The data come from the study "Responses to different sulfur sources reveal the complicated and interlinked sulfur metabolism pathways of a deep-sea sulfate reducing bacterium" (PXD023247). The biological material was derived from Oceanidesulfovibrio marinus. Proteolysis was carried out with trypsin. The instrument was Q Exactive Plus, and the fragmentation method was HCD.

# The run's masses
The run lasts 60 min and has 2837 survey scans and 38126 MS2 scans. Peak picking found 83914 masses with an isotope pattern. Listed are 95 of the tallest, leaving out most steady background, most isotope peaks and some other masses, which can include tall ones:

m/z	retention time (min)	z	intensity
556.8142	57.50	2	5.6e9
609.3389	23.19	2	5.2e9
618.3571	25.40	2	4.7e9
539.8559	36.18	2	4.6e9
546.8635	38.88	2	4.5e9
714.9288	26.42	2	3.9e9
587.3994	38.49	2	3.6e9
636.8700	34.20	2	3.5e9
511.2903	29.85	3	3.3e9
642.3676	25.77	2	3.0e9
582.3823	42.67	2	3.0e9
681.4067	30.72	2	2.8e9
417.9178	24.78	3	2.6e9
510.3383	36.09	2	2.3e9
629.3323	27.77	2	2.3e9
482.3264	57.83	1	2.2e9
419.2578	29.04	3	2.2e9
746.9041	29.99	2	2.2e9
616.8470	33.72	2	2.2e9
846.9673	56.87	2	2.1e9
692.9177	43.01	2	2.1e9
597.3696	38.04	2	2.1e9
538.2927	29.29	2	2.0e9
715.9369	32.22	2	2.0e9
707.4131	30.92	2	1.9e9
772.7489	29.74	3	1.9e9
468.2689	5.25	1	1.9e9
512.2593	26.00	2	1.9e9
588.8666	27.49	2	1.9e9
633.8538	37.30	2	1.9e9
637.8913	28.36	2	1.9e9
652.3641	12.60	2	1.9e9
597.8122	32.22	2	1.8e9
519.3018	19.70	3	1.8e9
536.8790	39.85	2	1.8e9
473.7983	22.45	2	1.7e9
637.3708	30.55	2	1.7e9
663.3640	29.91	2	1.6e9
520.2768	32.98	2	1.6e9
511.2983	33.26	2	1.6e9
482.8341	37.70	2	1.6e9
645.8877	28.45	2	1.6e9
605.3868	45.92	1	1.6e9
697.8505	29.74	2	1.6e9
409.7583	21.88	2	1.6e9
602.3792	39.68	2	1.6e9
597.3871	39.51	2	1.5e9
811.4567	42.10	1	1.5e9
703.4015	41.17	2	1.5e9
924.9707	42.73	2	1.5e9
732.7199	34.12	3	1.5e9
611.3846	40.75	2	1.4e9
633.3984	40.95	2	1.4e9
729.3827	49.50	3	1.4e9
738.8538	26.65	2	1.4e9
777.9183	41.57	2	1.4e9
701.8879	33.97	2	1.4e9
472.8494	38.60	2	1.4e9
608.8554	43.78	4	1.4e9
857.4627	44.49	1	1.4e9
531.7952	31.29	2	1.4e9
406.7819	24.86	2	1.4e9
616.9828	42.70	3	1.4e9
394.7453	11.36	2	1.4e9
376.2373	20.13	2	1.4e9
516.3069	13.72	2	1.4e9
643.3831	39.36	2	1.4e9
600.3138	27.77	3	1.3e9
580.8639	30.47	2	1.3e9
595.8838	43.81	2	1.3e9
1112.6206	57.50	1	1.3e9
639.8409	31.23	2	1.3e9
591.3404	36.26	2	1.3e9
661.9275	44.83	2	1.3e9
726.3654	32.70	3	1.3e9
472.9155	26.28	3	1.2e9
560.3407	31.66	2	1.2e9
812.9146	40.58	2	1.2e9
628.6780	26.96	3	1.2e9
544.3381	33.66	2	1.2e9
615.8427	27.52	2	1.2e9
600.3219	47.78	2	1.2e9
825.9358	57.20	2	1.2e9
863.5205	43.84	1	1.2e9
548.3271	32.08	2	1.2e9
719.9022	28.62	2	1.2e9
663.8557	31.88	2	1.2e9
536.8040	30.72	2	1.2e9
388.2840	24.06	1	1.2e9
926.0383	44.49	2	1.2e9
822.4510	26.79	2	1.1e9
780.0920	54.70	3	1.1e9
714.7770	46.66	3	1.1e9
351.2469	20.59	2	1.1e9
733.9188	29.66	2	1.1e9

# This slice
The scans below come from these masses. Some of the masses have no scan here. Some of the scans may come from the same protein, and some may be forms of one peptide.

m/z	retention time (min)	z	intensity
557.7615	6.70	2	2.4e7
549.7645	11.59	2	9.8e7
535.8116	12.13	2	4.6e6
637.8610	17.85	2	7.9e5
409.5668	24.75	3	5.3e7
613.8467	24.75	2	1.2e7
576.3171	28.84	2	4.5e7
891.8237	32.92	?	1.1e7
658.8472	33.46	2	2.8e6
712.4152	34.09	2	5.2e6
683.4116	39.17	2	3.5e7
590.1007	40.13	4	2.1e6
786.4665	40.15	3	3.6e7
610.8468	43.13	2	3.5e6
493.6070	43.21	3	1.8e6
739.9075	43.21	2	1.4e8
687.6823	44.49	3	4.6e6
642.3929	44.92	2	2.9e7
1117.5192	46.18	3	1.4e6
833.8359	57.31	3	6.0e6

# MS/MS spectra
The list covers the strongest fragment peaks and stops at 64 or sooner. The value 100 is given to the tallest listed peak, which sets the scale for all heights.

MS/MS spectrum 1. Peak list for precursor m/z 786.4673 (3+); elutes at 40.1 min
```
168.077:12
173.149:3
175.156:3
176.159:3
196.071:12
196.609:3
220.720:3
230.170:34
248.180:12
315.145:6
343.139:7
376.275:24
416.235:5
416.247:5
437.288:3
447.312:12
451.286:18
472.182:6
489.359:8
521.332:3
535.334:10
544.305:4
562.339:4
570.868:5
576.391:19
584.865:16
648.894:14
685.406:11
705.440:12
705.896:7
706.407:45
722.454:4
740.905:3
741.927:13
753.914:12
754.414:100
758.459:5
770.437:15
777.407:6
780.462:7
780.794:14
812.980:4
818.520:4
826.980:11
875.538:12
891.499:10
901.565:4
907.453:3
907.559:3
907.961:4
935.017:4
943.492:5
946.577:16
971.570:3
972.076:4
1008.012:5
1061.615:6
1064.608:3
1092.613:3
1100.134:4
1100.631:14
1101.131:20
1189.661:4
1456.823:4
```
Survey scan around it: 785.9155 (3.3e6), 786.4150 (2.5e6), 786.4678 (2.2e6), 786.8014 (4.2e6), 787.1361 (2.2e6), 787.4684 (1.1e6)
Top candidate: [TMT6plex]-WQK[TMT6plex]PAVQDAGLESLK[TMT6plex] (prob. 99%)
Source protein: Phosphoribosylformylglycinamidine synthase subunit PurL (purL, A0ABX6NF98)
Peak assignments: y1 +K[TMT6plex] 376.275, y2 +L 489.359, y3 +S 576.391, y4 +E 705.440, y5 +L 818.520, y6 +G 875.538, y7 +A 946.577, y9 +QD 1189.661, y12 +PAV 1456.823, y14++ +QK[TMT6plex] 971.570, b1 +[TMT6plex]-W 416.247, b2 +Q 544.305, b3 +K[TMT6plex] 901.565, b3++ 451.286, b5++ +PA 535.334, b6++ +V 584.865, b7++ +Q 648.894, b8++ +D 706.407, b9++ +A 741.927, b10++ +G 770.437, b11++ +L 826.980, b12++ +E 891.499, b13++ +S 935.017, p-H2O+++ 780.462, p-NH3+++ 780.794, cleaved tag 230.170, y14++ isotope 972.076

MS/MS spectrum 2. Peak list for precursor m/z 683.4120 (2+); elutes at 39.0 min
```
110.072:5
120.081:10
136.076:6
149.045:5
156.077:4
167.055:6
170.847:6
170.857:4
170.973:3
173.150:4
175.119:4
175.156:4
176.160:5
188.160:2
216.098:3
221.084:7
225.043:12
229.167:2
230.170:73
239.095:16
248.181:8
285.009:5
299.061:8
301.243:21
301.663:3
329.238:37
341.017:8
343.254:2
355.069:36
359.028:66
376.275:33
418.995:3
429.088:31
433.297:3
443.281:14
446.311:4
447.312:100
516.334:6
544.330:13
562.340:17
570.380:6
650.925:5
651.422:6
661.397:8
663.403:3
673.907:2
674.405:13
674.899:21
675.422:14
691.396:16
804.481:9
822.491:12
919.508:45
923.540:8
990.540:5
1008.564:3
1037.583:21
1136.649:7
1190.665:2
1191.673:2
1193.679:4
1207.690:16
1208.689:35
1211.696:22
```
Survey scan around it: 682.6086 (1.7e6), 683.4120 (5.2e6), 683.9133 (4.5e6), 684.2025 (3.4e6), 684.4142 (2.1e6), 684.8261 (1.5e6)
Top candidate: [TMT6plex]-VNTFLDAK[TMT6plex] (prob. 99%)
Source protein: Flagellar brake protein (DQK91_12635, A0A6P1ZF09)
Peak assignments: y1 +K[TMT6plex] 376.275, y2 +A 447.312, y3 +D 562.340, y4 +L 675.422, y5 +F 822.491, y6 +T 923.540, y7 +N 1037.583, b1 +[TMT6plex]-V 329.238, b2 +N 443.281, b3 +T 544.330, b4 +F 691.396, b5 +L 804.481, b6 +D 919.508, b7 +A 990.540, a1 301.243, a3 516.334, a4 663.403, p-H2O++ 674.405, p-NH3++ 674.899, int NT 216.098, F immonium 120.081, cleaved tag 230.170

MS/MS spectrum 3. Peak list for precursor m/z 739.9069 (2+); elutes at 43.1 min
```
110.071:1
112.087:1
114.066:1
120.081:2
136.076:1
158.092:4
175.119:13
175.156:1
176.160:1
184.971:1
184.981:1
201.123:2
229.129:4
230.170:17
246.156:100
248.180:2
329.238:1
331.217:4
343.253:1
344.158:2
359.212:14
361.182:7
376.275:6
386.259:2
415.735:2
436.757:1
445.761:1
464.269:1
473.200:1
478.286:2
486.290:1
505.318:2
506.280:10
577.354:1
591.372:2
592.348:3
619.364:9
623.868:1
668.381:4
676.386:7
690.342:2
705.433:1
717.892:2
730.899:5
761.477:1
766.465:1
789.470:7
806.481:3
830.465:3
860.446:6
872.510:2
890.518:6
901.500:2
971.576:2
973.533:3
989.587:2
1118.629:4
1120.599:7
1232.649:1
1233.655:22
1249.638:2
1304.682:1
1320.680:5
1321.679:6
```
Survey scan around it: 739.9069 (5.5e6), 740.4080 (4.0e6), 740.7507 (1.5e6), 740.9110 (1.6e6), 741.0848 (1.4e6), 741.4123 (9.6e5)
Top candidate: [TMT6plex]-EFLGLTVEDAR (prob. 99%)
Source protein: Phosphoribosylformylglycinamidine synthase subunit PurL (purL, A0ABX6NF98)
Peak assignments: y1 +R 175.119, y2 +A 246.156, y3 +D 361.182, y6 +TVE 690.342, y8 +GL 860.446, y9 +L 973.533, y10 +F 1120.599, b1 +[TMT6plex]-E 359.212, b2 +F 506.280, b3 +L 619.364, b4 +G 676.386, b5 +L 789.470, b6 +T 890.518, b7 +V 989.587, b8 +E 1118.629, b9 +D 1233.655, b10 +A 1304.682, y1-NH3 158.092, y2-NH3 229.129, y3-NH3 344.158, y4-NH3 473.200, b6-H2O 872.510, b7-H2O 971.576, a1 331.217, a2 478.286, a3 591.372, a5 761.477, p-H2O++ 730.899, int TV 201.123, R-NH3 immonium 112.087, F immonium 120.081, cleaved tag 230.170
Looks chimeric with: [TMT6plex]-GVPM[Oxidation]ISPTATNVTISEK[TMT6plex] (3+, m/z 740.42): y1 376.275, b2 386.259, y2 505.318, y3 592.348, y4 705.433, y5 806.481, b6 830.465

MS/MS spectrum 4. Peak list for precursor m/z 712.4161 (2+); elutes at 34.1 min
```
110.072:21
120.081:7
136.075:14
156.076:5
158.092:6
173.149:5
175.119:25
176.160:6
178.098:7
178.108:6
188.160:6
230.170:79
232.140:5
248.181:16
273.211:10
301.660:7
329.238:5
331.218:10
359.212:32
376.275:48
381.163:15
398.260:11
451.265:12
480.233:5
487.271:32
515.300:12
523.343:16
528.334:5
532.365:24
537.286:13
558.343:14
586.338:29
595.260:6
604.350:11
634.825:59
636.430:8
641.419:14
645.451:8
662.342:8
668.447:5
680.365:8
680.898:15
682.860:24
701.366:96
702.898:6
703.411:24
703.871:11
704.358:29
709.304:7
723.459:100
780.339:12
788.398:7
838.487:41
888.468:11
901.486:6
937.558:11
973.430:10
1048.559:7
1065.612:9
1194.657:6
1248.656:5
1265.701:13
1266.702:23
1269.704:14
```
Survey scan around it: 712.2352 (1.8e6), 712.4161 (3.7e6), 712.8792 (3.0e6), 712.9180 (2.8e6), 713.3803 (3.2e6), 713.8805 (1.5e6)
Top candidate: [TMT6plex]-EQVN[Deamidated]SLFK[TMT6plex] (prob. 99%)
Source protein: Phosphoribosylformylglycinamidine synthase subunit PurL (purL, A0ABX6NF98)
Peak assignments: y1 +K[TMT6plex] 376.275, y2 +F 523.343, y3 +L 636.430, y4 +S 723.459, y5 +N[Deamidated] 838.487, y6 +V 937.558, y7 +Q 1065.612, b1 +[TMT6plex]-E 359.212, b2 +Q 487.271, b3 +V 586.338, b4 +N[Deamidated] 701.366, b5 +S 788.398, b6 +L 901.486, b7 +F 1048.559, a1 331.218, a3 558.343, p-H2O++ 703.411, F immonium 120.081, cleaved tag 230.170

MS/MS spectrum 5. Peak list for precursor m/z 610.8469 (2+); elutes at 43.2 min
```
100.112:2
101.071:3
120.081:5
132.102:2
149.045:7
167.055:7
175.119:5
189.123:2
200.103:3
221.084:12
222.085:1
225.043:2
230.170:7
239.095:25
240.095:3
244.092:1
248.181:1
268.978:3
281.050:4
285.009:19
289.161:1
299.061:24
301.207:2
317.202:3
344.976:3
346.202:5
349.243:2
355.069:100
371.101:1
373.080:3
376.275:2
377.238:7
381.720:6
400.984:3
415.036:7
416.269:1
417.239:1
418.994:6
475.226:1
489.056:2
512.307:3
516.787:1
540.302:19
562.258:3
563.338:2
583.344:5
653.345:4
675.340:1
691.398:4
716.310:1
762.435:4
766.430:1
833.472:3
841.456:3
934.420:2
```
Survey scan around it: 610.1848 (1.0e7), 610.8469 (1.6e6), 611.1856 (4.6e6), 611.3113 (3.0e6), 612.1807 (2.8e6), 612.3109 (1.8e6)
Top candidate: [TMT6plex]-SVFQAAQAGL (prob. 90%)
Source protein: Phosphoribosylformylglycinamidine synthase subunit PurL (purL, A0ABX6NF98)
Peak assignments: y1 +L 132.102, y2 +G 189.123, b1 +[TMT6plex]-S 317.202, b2 +V 416.269, b3 +F 563.338, b4 +Q 691.398, b5 +A 762.435, b6 +A 833.472, Q immonium 101.071, F immonium 120.081, cleaved tag 230.170

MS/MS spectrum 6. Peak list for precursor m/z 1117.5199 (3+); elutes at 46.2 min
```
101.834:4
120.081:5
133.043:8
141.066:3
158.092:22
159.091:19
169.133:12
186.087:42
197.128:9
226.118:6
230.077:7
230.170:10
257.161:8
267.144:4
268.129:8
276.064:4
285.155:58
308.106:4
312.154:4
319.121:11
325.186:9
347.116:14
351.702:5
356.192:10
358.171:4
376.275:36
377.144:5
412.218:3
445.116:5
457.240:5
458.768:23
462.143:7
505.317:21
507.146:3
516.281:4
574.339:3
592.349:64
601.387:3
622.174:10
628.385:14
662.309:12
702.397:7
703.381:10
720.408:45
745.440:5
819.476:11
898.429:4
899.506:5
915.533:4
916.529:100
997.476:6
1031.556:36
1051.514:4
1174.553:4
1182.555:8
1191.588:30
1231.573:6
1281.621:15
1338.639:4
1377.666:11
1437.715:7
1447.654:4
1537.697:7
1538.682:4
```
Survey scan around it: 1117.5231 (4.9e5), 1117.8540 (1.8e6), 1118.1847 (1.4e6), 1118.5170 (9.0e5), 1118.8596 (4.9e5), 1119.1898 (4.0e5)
Top candidate: NAVATGATIDHMVGVDNFC[Carbamidomethyl]WC[Carbamidomethyl]DPVQSEK[TMT6plex] (prob. 99%)
Source protein: Phosphoribosylformylglycinamidine synthase subunit PurL (purL, A0ABX6NF98)
Peak assignments: y1 +K[TMT6plex] 376.275, y2 +E 505.317, y3 +S 592.349, y4 +Q 720.408, y5 +V 819.476, y6 +P 916.529, y6++ 458.768, y7 +D 1031.556, y7++ 516.281, y8 +C[Carbamidomethyl] 1191.588, y9 +W 1377.666, y10 +C[Carbamidomethyl] 1537.697, y23++ 1447.654, b2 +NA 186.087, b3 +V 285.155, b4 +A 356.192, b5 +T 457.240, b11 1051.514, b12 +M 1182.555, b13 +V 1281.621, b14 +G 1338.639, b15 +V 1437.715, y3-H2O 574.339, y4-H2O 702.397, y4-NH3 703.381, y4-H2O++ 351.702, y6-NH3 899.506, y8-NH3 1174.553, b3-H2O 267.144, b3-NH3 268.129, b18-H2O++ 898.429, a2 158.092, a3 257.161, int PV-CO 169.133, int PV 197.128, int DN 230.077, int C[Carbamidomethyl]D 276.064, int FC[Carbamidomethyl] 308.106, int DPV 312.154, int C[Carbamidomethyl]W-CO 319.121, int PVQ 325.186, int C[Carbamidomethyl]W 347.116, int DNF 377.144, int PVQS 412.218, int WC[Carbamidomethyl]D 462.143, int C[Carbamidomethyl]WC[Carbamidomethyl] 507.146, int C[Carbamidomethyl]WC[Carbamidomethyl]D 622.174, F immonium 120.081, C(cam) immonium 133.043, W immonium 159.091, cleaved tag 230.170

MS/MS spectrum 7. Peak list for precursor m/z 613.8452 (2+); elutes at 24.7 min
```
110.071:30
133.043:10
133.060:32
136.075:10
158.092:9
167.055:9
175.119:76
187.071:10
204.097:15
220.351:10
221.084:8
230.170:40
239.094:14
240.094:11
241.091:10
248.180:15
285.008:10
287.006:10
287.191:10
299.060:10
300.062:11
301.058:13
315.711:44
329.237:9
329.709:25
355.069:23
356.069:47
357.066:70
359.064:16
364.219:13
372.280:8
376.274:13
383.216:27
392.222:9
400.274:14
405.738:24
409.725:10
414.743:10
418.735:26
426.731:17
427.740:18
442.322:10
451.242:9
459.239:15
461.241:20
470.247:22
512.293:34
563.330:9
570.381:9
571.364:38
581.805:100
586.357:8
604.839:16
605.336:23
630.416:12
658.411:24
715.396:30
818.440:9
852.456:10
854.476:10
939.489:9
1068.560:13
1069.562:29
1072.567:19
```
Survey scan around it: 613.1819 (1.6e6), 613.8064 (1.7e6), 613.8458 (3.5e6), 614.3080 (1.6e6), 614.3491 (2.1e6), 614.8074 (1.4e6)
Top candidate: [TMT6plex]-GLWEHSIR (prob. 99%)
Source protein: HDOD domain-containing protein (DQK91_15395, A0A6P1ZD48)
Peak assignments: y1 +R 175.119, y4 +HSI 512.293, b1 +[TMT6plex]-G 287.191, b2 +L 400.274, b3 +W 586.357, b4 +E 715.396, b5 +H 852.456, b5++ 426.731, b6 +S 939.489, b6++ 470.247, y1-NH3 158.092, b6-H2O++ 461.241, a2 372.280, p-H2O++ 604.839, p-NH3++ 605.336, H immonium 110.071, cleaved tag 230.170

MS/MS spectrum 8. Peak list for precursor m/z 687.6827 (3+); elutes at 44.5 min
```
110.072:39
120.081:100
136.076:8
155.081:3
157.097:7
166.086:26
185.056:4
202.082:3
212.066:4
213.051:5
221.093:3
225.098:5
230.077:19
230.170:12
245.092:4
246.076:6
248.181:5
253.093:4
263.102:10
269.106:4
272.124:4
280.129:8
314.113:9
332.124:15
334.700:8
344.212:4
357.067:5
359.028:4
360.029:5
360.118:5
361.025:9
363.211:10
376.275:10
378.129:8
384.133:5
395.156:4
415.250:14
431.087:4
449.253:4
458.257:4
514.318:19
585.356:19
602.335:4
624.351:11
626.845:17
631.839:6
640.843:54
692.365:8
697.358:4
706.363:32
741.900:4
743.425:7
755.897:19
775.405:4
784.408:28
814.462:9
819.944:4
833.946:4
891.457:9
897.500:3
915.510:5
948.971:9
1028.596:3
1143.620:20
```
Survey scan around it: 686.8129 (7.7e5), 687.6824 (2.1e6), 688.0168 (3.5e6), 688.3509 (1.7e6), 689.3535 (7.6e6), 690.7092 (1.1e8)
Top candidate: [TMT6plex]-NAVATGATIDHMVGVDNF (prob. 99%)
Source protein: Phosphoribosylformylglycinamidine synthase subunit PurL (purL, A0ABX6NF98)
Peak assignments: y1 +F 166.086, y2 +N 280.129, y3 +D 395.156, b1 +[TMT6plex]-N 344.212, b2 +A 415.250, b3 +V 514.318, b4 +A 585.356, b6 +TG 743.425, b7 +A 814.462, b8 +T 915.510, b9 +I 1028.596, b10 +D 1143.620, b11++ +H 640.843, b12++ +M 706.363, b13++ +V 755.897, b14++ +G 784.408, b15++ +V 833.946, b16++ +D 891.457, y2-NH3 263.102, y3-NH3 378.129, b8-H2O 897.500, b11-H2O++ 631.839, b12-H2O++ 697.358, b14-H2O++ 775.405, int VG 157.097, int DN-CO 202.082, int DH-CO 225.098, int DN 230.077, int DH 253.093, int HM 269.106, int GVD 272.124, int DHM 384.133, H immonium 110.072, F immonium 120.081, cleaved tag 230.170

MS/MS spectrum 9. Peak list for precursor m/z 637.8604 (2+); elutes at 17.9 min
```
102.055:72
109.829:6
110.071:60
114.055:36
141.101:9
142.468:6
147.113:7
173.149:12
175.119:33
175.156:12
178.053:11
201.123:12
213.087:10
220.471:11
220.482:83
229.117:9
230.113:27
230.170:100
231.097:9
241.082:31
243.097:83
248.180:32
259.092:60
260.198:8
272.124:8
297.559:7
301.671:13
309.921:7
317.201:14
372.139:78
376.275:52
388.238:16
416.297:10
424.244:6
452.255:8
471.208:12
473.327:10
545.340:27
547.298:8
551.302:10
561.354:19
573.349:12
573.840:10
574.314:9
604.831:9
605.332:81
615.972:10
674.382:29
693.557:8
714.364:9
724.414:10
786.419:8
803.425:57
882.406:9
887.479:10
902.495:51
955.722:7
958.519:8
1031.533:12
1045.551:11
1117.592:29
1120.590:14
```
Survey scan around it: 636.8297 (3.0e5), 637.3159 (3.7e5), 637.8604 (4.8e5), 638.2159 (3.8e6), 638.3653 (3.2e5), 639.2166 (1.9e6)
Top candidate: [TMT6plex]-SAYYGQK[TMT6plex] (prob. 75%)
Source protein: Flagellar brake protein (DQK91_12635, A0A6P1ZF09), if the peptide is right
Peak assignments: y1 +K[TMT6plex] 376.275, y3 +GQ 561.354, y4 +Y 724.414, y5 +Y 887.479, y6 +A 958.519, b1 +[TMT6plex]-S 317.201, b2 +A 388.238, b3 +Y 551.302, b4 +Y 714.364, cleaved tag 230.170

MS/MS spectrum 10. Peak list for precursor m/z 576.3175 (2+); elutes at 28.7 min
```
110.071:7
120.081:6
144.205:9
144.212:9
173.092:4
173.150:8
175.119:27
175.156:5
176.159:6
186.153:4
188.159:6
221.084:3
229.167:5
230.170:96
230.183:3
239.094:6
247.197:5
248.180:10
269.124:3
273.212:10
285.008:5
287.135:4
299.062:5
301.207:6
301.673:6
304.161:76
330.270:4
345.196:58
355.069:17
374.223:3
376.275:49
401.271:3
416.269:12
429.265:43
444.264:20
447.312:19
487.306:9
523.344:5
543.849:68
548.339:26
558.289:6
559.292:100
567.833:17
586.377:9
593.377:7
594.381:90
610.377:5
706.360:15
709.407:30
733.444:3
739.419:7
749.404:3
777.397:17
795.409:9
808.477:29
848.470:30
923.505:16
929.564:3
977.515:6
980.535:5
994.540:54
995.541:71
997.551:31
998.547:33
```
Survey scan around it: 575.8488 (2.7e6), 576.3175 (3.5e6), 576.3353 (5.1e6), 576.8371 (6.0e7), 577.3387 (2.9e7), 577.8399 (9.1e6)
Top candidate: [TMT6plex]-GSLVFDER (prob. 70%)
Source protein: Phosphoribosylformylglycinamidine synthase subunit PurL (purL, A0ABX6NF98), if the peptide is right
Peak assignments: y1 +R 175.119, y2 +E 304.161, b2 +[TMT6plex]-GS 374.223, b3 +L 487.306, b4 +V 586.377, b5 +F 733.444, b6 +D 848.470, b7 +E 977.515, y2-NH3 287.135, F immonium 120.081, cleaved tag 230.170

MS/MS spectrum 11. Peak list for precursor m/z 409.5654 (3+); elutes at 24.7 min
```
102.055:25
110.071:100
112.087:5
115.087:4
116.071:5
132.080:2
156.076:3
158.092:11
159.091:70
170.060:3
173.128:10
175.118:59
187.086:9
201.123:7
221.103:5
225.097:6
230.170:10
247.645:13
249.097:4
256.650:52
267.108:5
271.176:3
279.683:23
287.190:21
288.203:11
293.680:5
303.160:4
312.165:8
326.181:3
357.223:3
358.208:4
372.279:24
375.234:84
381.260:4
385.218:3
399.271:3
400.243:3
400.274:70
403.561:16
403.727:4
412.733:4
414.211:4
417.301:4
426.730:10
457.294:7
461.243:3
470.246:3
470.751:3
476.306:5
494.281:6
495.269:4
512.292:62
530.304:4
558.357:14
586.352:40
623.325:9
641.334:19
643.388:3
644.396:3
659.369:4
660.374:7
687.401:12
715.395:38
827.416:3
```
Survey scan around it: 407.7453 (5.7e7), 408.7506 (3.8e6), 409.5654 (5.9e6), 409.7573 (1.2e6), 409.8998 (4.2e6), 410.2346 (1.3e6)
Same neutral mass as scan 7, at another charge and at about the same time. Shared peaks include that scan's b1, b2, b3, b4, b5++, b6++, y1 and y4.
Top candidate: [TMT6plex]-GLWEHSIR (prob. 99%)
Source protein: HDOD domain-containing protein (DQK91_15395, A0A6P1ZD48)
Peak assignments: y1 +R 175.118, y2 +I 288.203, y3 +S 375.234, y4 +H 512.292, y4++ 256.650, y5 +E 641.334, y6 +W 827.416, y6++ 414.211, y7++ +L 470.751, b1 +[TMT6plex]-G 287.190, b2 +L 400.274, b3 +W 586.352, b4 +E 715.395, b5++ +H 426.730, b6++ +S 470.246, y1-NH3 158.092, y2-NH3 271.176, y3-H2O 357.223, y3-NH3 358.208, y4-H2O 494.281, y4-NH3 495.269, y4-H2O++ 247.645, y5-H2O 623.325, y5-H2O++ 312.165, b6-H2O++ 461.243, a2 372.279, a3 558.357, a4 687.401, p-H2O+++ 403.561, int SI-CO 173.128, int SI 201.123, int HS 225.097, int EH-H2O 249.097, int EH 267.108, E immonium 102.055, H immonium 110.071, R-NH3 immonium 112.087, W immonium 159.091, cleaved tag 230.170

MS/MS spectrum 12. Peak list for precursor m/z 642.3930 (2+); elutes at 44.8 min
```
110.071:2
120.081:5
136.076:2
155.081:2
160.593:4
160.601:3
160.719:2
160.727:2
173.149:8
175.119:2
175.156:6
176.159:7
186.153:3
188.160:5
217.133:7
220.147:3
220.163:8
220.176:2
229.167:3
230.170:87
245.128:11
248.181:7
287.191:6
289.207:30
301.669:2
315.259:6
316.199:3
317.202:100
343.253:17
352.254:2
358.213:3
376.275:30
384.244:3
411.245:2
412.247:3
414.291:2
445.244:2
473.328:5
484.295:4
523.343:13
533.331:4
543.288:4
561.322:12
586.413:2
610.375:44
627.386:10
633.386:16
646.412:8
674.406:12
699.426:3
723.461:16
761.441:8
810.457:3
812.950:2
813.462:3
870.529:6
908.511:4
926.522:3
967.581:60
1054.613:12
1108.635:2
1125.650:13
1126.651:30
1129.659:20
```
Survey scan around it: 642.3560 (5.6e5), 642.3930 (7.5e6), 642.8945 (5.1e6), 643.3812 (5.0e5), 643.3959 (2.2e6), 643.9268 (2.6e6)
Top candidate: [TMT6plex]-SPFISFK[TMT6plex] (prob. 99%)
Source protein: HDOD domain-containing protein (DQK91_15395, A0A6P1ZD48)
Peak assignments: y1 +K[TMT6plex] 376.275, y2 +F 523.343, y3 +S 610.375, y4 +I 723.461, y5 +F 870.529, y6 +P 967.581, y6++ 484.295, b1 +[TMT6plex]-S 317.202, b3 +PF 561.322, b4 +I 674.406, b5 +S 761.441, b6 +F 908.511, a1 289.207, a3 533.331, a4 646.412, p-H2O++ 633.386, int PF-CO 217.133, int PF 245.128, int PFI 358.213, int PFIS 445.244, F immonium 120.081, cleaved tag 230.170

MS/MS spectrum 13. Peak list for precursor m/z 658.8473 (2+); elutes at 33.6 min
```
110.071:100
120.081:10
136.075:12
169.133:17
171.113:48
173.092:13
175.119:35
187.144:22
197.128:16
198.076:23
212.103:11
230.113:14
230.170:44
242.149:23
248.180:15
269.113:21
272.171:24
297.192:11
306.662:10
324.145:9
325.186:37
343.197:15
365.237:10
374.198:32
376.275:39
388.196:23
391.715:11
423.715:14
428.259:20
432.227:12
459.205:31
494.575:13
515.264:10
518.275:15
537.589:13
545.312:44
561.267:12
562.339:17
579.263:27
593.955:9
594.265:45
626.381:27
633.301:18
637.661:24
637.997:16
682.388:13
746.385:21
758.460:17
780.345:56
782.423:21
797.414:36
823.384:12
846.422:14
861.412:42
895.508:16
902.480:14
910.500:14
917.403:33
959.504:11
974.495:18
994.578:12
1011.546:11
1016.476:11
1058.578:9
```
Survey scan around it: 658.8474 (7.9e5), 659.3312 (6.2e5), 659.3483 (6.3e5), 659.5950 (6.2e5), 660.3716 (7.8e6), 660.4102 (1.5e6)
Top candidate: LGATIDLDM[Oxidation]VPR (prob. 99%)
Source protein: Phosphoribosylformylglycinamidine synthase subunit PurL (purL, A0ABX6NF98)
Peak assignments: y1 +R 175.119, y2 +P 272.171, y4 +M[Oxidation]V 518.275, y5 +D 633.301, y6 +L 746.385, y7 +D 861.412, y8 +I 974.495, b2 +LG 171.113, b3 +A 242.149, b4 +T 343.197, y6-CH4SO 682.388, y7-CH4SO 797.414, y8-CH4SO 910.500, y9-CH4SO 1011.546, b4-H2O 325.186, int GAT-H2O 212.103, int GAT 230.113

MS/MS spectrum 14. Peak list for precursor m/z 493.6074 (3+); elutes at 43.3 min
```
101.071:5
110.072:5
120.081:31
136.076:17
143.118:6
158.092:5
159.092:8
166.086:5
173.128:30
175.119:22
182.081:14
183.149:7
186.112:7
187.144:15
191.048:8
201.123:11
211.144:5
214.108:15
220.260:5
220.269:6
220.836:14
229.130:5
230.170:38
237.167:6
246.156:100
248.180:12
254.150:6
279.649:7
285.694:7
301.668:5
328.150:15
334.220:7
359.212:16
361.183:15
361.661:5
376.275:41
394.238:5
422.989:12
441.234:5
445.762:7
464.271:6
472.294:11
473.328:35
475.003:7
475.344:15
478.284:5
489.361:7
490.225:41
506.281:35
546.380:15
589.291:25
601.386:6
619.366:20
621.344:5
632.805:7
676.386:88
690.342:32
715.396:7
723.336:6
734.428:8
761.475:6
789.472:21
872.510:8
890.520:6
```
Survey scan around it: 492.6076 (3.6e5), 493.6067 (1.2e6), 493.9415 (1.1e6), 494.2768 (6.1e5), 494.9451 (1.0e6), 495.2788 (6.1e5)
The same neutral mass as scan 3, in a different charge state and at about the same time. Shared peaks include scan 3's b3, b4, b5, b6, y1, y2, y3 and y6.
Top candidate: [TMT6plex]-EFLGLTVEDAR (prob. 99%)
Source protein: Phosphoribosylformylglycinamidine synthase subunit PurL (purL, A0ABX6NF98)
Peak assignments: y1 +R 175.119, y2 +A 246.156, y3 +D 361.183, y4 +E 490.225, y5 +V 589.291, y6 +T 690.342, b1 +[TMT6plex]-E 359.212, b2 +F 506.281, b3 +L 619.366, b4 +G 676.386, b5 +L 789.472, b6 +T 890.520, y1-NH3 158.092, y2-NH3 229.130, b6-H2O 872.510, a2 478.284, a5 761.475, int TV-CO 173.128, int TV 201.123, F immonium 120.081, cleaved tag 230.170

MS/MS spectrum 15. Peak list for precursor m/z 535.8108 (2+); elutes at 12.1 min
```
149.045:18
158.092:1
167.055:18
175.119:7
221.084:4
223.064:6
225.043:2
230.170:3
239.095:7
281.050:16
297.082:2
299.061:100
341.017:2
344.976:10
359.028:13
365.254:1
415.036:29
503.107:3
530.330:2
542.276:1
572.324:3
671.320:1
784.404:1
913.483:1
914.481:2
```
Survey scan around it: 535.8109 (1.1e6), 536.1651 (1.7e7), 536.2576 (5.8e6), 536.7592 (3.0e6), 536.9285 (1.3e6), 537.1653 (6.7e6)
Top candidate: [TMT6plex]-AEAAPQVR (prob. 60%)
Source protein: Phytase-like domain-containing protein (E8L03_18070, A0ABX6NKG5), if the peptide is right
Peak assignments: y1 +R 175.119, b4 572.324, y1-NH3 158.092, cleaved tag 230.170

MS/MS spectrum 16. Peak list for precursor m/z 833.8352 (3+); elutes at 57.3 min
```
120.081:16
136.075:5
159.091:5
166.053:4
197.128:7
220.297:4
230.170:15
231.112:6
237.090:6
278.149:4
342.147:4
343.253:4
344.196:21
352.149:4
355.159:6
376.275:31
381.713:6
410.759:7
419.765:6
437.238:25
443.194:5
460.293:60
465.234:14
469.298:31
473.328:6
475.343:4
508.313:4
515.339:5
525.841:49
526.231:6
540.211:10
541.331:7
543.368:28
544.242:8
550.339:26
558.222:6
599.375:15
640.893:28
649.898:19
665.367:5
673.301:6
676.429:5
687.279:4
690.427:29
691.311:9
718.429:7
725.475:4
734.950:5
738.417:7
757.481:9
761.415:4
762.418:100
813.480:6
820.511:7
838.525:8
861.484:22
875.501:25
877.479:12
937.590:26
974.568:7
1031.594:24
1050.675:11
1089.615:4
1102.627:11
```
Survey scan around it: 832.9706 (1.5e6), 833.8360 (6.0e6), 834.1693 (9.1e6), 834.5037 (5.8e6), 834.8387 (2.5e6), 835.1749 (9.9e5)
Top candidate: [TMT6plex]-ISIPPTVLFTVAGVIPDSSK[TMT6plex] (prob. 99%)
Source protein: Phosphoribosylformylglycinamidine synthase subunit PurL (purL, A0ABX6NF98)
Peak assignments: y1 +K[TMT6plex] 376.275, y3 +SS 550.339, y4 +D 665.367, y5 +P 762.418, y5++ 381.713, y6 +I 875.501, y7 +V 974.568, y8 +G 1031.594, y9 +A 1102.627, b1 +[TMT6plex]-I 343.253, b3 +SI 543.368, b6 +PPT 838.525, b7 +V 937.590, b8 +L 1050.675, b6-H2O 820.511, int PPTVL 508.313, F immonium 120.081, cleaved tag 230.170

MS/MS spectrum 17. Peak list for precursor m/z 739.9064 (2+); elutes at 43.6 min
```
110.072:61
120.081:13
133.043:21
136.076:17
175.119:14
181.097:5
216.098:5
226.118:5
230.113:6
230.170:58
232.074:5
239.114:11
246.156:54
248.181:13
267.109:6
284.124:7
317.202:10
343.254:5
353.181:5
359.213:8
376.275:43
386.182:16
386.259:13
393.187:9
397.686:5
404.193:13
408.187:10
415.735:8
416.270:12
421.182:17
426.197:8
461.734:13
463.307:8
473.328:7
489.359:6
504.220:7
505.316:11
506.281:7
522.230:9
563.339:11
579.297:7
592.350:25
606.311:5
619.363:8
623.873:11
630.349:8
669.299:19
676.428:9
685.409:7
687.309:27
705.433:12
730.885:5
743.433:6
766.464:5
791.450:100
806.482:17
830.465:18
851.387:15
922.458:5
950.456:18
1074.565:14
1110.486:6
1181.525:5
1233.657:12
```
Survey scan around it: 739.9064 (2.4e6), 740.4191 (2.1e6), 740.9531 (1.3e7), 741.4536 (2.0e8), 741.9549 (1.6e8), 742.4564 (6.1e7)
Same precursor as scan 3. The peaks in common include scan 3's b1, b2, b3, b9, y1 and y2.
Top candidate: [TMT6plex]-EFLGLTVEDAR (prob. 90%)
Source protein: Phosphoribosylformylglycinamidine synthase subunit PurL (purL, A0ABX6NF98)
Peak assignments: y1 +R 175.119, y2 +A 246.156, b1 +[TMT6plex]-E 359.213, b2 +F 506.281, b3 +L 619.363, b9 1233.657, F immonium 120.081, cleaved tag 230.170
Looks chimeric with: [TMT6plex]-GVPM[Oxidation]ISPTATNVTISEK[TMT6plex] (3+, m/z 740.42): y1 376.275, b2 386.259, y2 505.316, y3 592.350, b4 630.349, y4 705.433, b5 743.433, y5 806.482, b6 830.465

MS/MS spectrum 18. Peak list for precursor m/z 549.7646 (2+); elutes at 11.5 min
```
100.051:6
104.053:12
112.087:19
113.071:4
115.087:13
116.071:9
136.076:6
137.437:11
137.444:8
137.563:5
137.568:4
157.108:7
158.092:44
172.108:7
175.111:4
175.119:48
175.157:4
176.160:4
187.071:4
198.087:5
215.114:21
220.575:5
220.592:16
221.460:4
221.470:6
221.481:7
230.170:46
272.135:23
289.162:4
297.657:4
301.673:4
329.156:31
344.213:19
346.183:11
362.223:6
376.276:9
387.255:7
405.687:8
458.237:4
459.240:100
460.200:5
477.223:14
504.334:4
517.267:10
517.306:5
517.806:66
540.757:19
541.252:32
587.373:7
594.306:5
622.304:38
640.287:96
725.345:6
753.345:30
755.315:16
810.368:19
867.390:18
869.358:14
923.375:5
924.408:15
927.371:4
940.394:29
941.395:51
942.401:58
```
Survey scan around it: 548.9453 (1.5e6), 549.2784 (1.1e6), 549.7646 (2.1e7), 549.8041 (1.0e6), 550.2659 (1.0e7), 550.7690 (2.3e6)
Top candidate: [TMT6plex]-NDYMGGGR (prob. 99%)
Source protein: Phosphoribosylformylglycinamidine synthase subunit PurL (purL, A0ABX6NF98)
Peak assignments: y1 +R 175.119, y3 +GG 289.162, y4 +G 346.183, y5 +M 477.223, y6 +Y 640.287, y7 +D 755.315, b1 +[TMT6plex]-N 344.213, b2 +D 459.240, b3 +Y 622.304, b4 +M 753.345, b5 +G 810.368, b6 +G 867.390, b7 +G 924.408, y1-H2O 157.108, y1-NH3 158.092, y2-NH3 215.114, y3-NH3 272.135, y4-NH3 329.156, y5-NH3 460.200, a3 594.306, a4 725.345, p-H2O++ 540.757, p-NH3++ 541.252, M immonium 104.053, R-NH3 immonium 112.087, Y immonium 136.076, cleaved tag 230.170

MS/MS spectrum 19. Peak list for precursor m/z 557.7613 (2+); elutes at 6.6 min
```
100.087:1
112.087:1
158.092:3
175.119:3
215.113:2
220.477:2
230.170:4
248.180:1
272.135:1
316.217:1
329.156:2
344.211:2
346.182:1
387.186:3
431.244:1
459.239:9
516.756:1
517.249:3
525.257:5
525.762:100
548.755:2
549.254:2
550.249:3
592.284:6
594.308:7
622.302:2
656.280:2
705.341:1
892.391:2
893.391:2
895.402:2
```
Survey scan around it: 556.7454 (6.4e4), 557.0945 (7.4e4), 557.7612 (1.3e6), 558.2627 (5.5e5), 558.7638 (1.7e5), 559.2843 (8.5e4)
Against scan 18, this peptide measures about 15.99 Da heavier. Recurring here: scan 18's b1, b2, b3, y1 and y4. Moved by the same mass: scan 18's y6 to 656.280.
Top candidate: [TMT6plex]-NDYM[Oxidation]GGGR (prob. 99%)
Source protein: Phosphoribosylformylglycinamidine synthase subunit PurL (purL, A0ABX6NF98)
Peak assignments: y1 +R 175.119, y4 +GGG 346.182, y6 +YM[Oxidation] 656.280, b1 +[TMT6plex]-N 344.211, b2 +D 459.239, b3 +Y 622.302, y1-NH3 158.092, y2-NH3 215.113, y3-NH3 272.135, y4-NH3 329.156, y6-CH4SO 592.284, b4-CH4SO 705.341, a1 316.217, a2 431.244, a3 594.308, p-CH4SO++ 525.762, p-H2O++ 548.755, R-NH3 immonium 112.087, cleaved tag 230.170, p-H2O++ isotope 549.254

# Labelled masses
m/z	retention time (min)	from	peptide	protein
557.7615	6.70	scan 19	[TMT6plex]-NDYM[Oxidation]GGGR	purL
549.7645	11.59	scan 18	[TMT6plex]-NDYMGGGR	purL
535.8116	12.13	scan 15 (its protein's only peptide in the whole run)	[TMT6plex]-AEAAPQVR (uncertain)	Phytase-like domain-containing protein (A0ABX6NKG5), if the peptide is right (rests on one peptide)
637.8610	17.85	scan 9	[TMT6plex]-SAYYGQK[TMT6plex] (uncertain)	Flagellar brake protein (A0A6P1ZF09), if the peptide is right
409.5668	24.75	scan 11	[TMT6plex]-GLWEHSIR	HDOD domain-containing protein (A0A6P1ZD48)
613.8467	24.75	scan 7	[TMT6plex]-GLWEHSIR	HDOD domain-containing protein (A0A6P1ZD48)
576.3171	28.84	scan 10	[TMT6plex]-GSLVFDER (uncertain)	purL, if the peptide is right
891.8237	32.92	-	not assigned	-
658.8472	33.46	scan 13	LGATIDLDM[Oxidation]VPR	purL
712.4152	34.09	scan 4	[TMT6plex]-EQVN[Deamidated]SLFK[TMT6plex]	purL
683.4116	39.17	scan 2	[TMT6plex]-VNTFLDAK[TMT6plex]	Flagellar brake protein (A0A6P1ZF09)
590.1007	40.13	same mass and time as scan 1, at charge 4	[TMT6plex]-WQK[TMT6plex]PAVQDAGLESLK[TMT6plex]	purL
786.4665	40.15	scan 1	[TMT6plex]-WQK[TMT6plex]PAVQDAGLESLK[TMT6plex]	purL
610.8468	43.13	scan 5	[TMT6plex]-SVFQAAQAGL	purL
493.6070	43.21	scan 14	[TMT6plex]-EFLGLTVEDAR	purL
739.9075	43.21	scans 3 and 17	[TMT6plex]-EFLGLTVEDAR	purL
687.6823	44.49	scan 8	[TMT6plex]-NAVATGATIDHMVGVDNF	purL
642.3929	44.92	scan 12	[TMT6plex]-SPFISFK[TMT6plex]	HDOD domain-containing protein (A0A6P1ZD48)
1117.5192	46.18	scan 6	NAVATGATIDHMVGVDNFC[Carbamidomethyl]WC[Carbamidomethyl]DPVQSEK[TMT6plex]	purL
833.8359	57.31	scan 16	[TMT6plex]-ISIPPTVLFTVAGVIPDSSK[TMT6plex]	purL

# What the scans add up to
- Scans 1, 3, 4, 5, 6, 8, 13, 14, 16, 17, 18 and 19: 9 peptides of Phosphoribosylformylglycinamidine synthase subunit PurL (purL, A0ABX6NF98). These scans cover residues 27-37, 270-277, 620-634, 728-755, 793-800, 802-821, 874-883 and 908-919 of its 1000 residues. Scan 10 may belong here too.
- Scans 7, 11 and 12: 2 peptides of HDOD domain-containing protein (DQK91_15395, A0A6P1ZD48). These scans cover residues 227-241 of its 411 residues.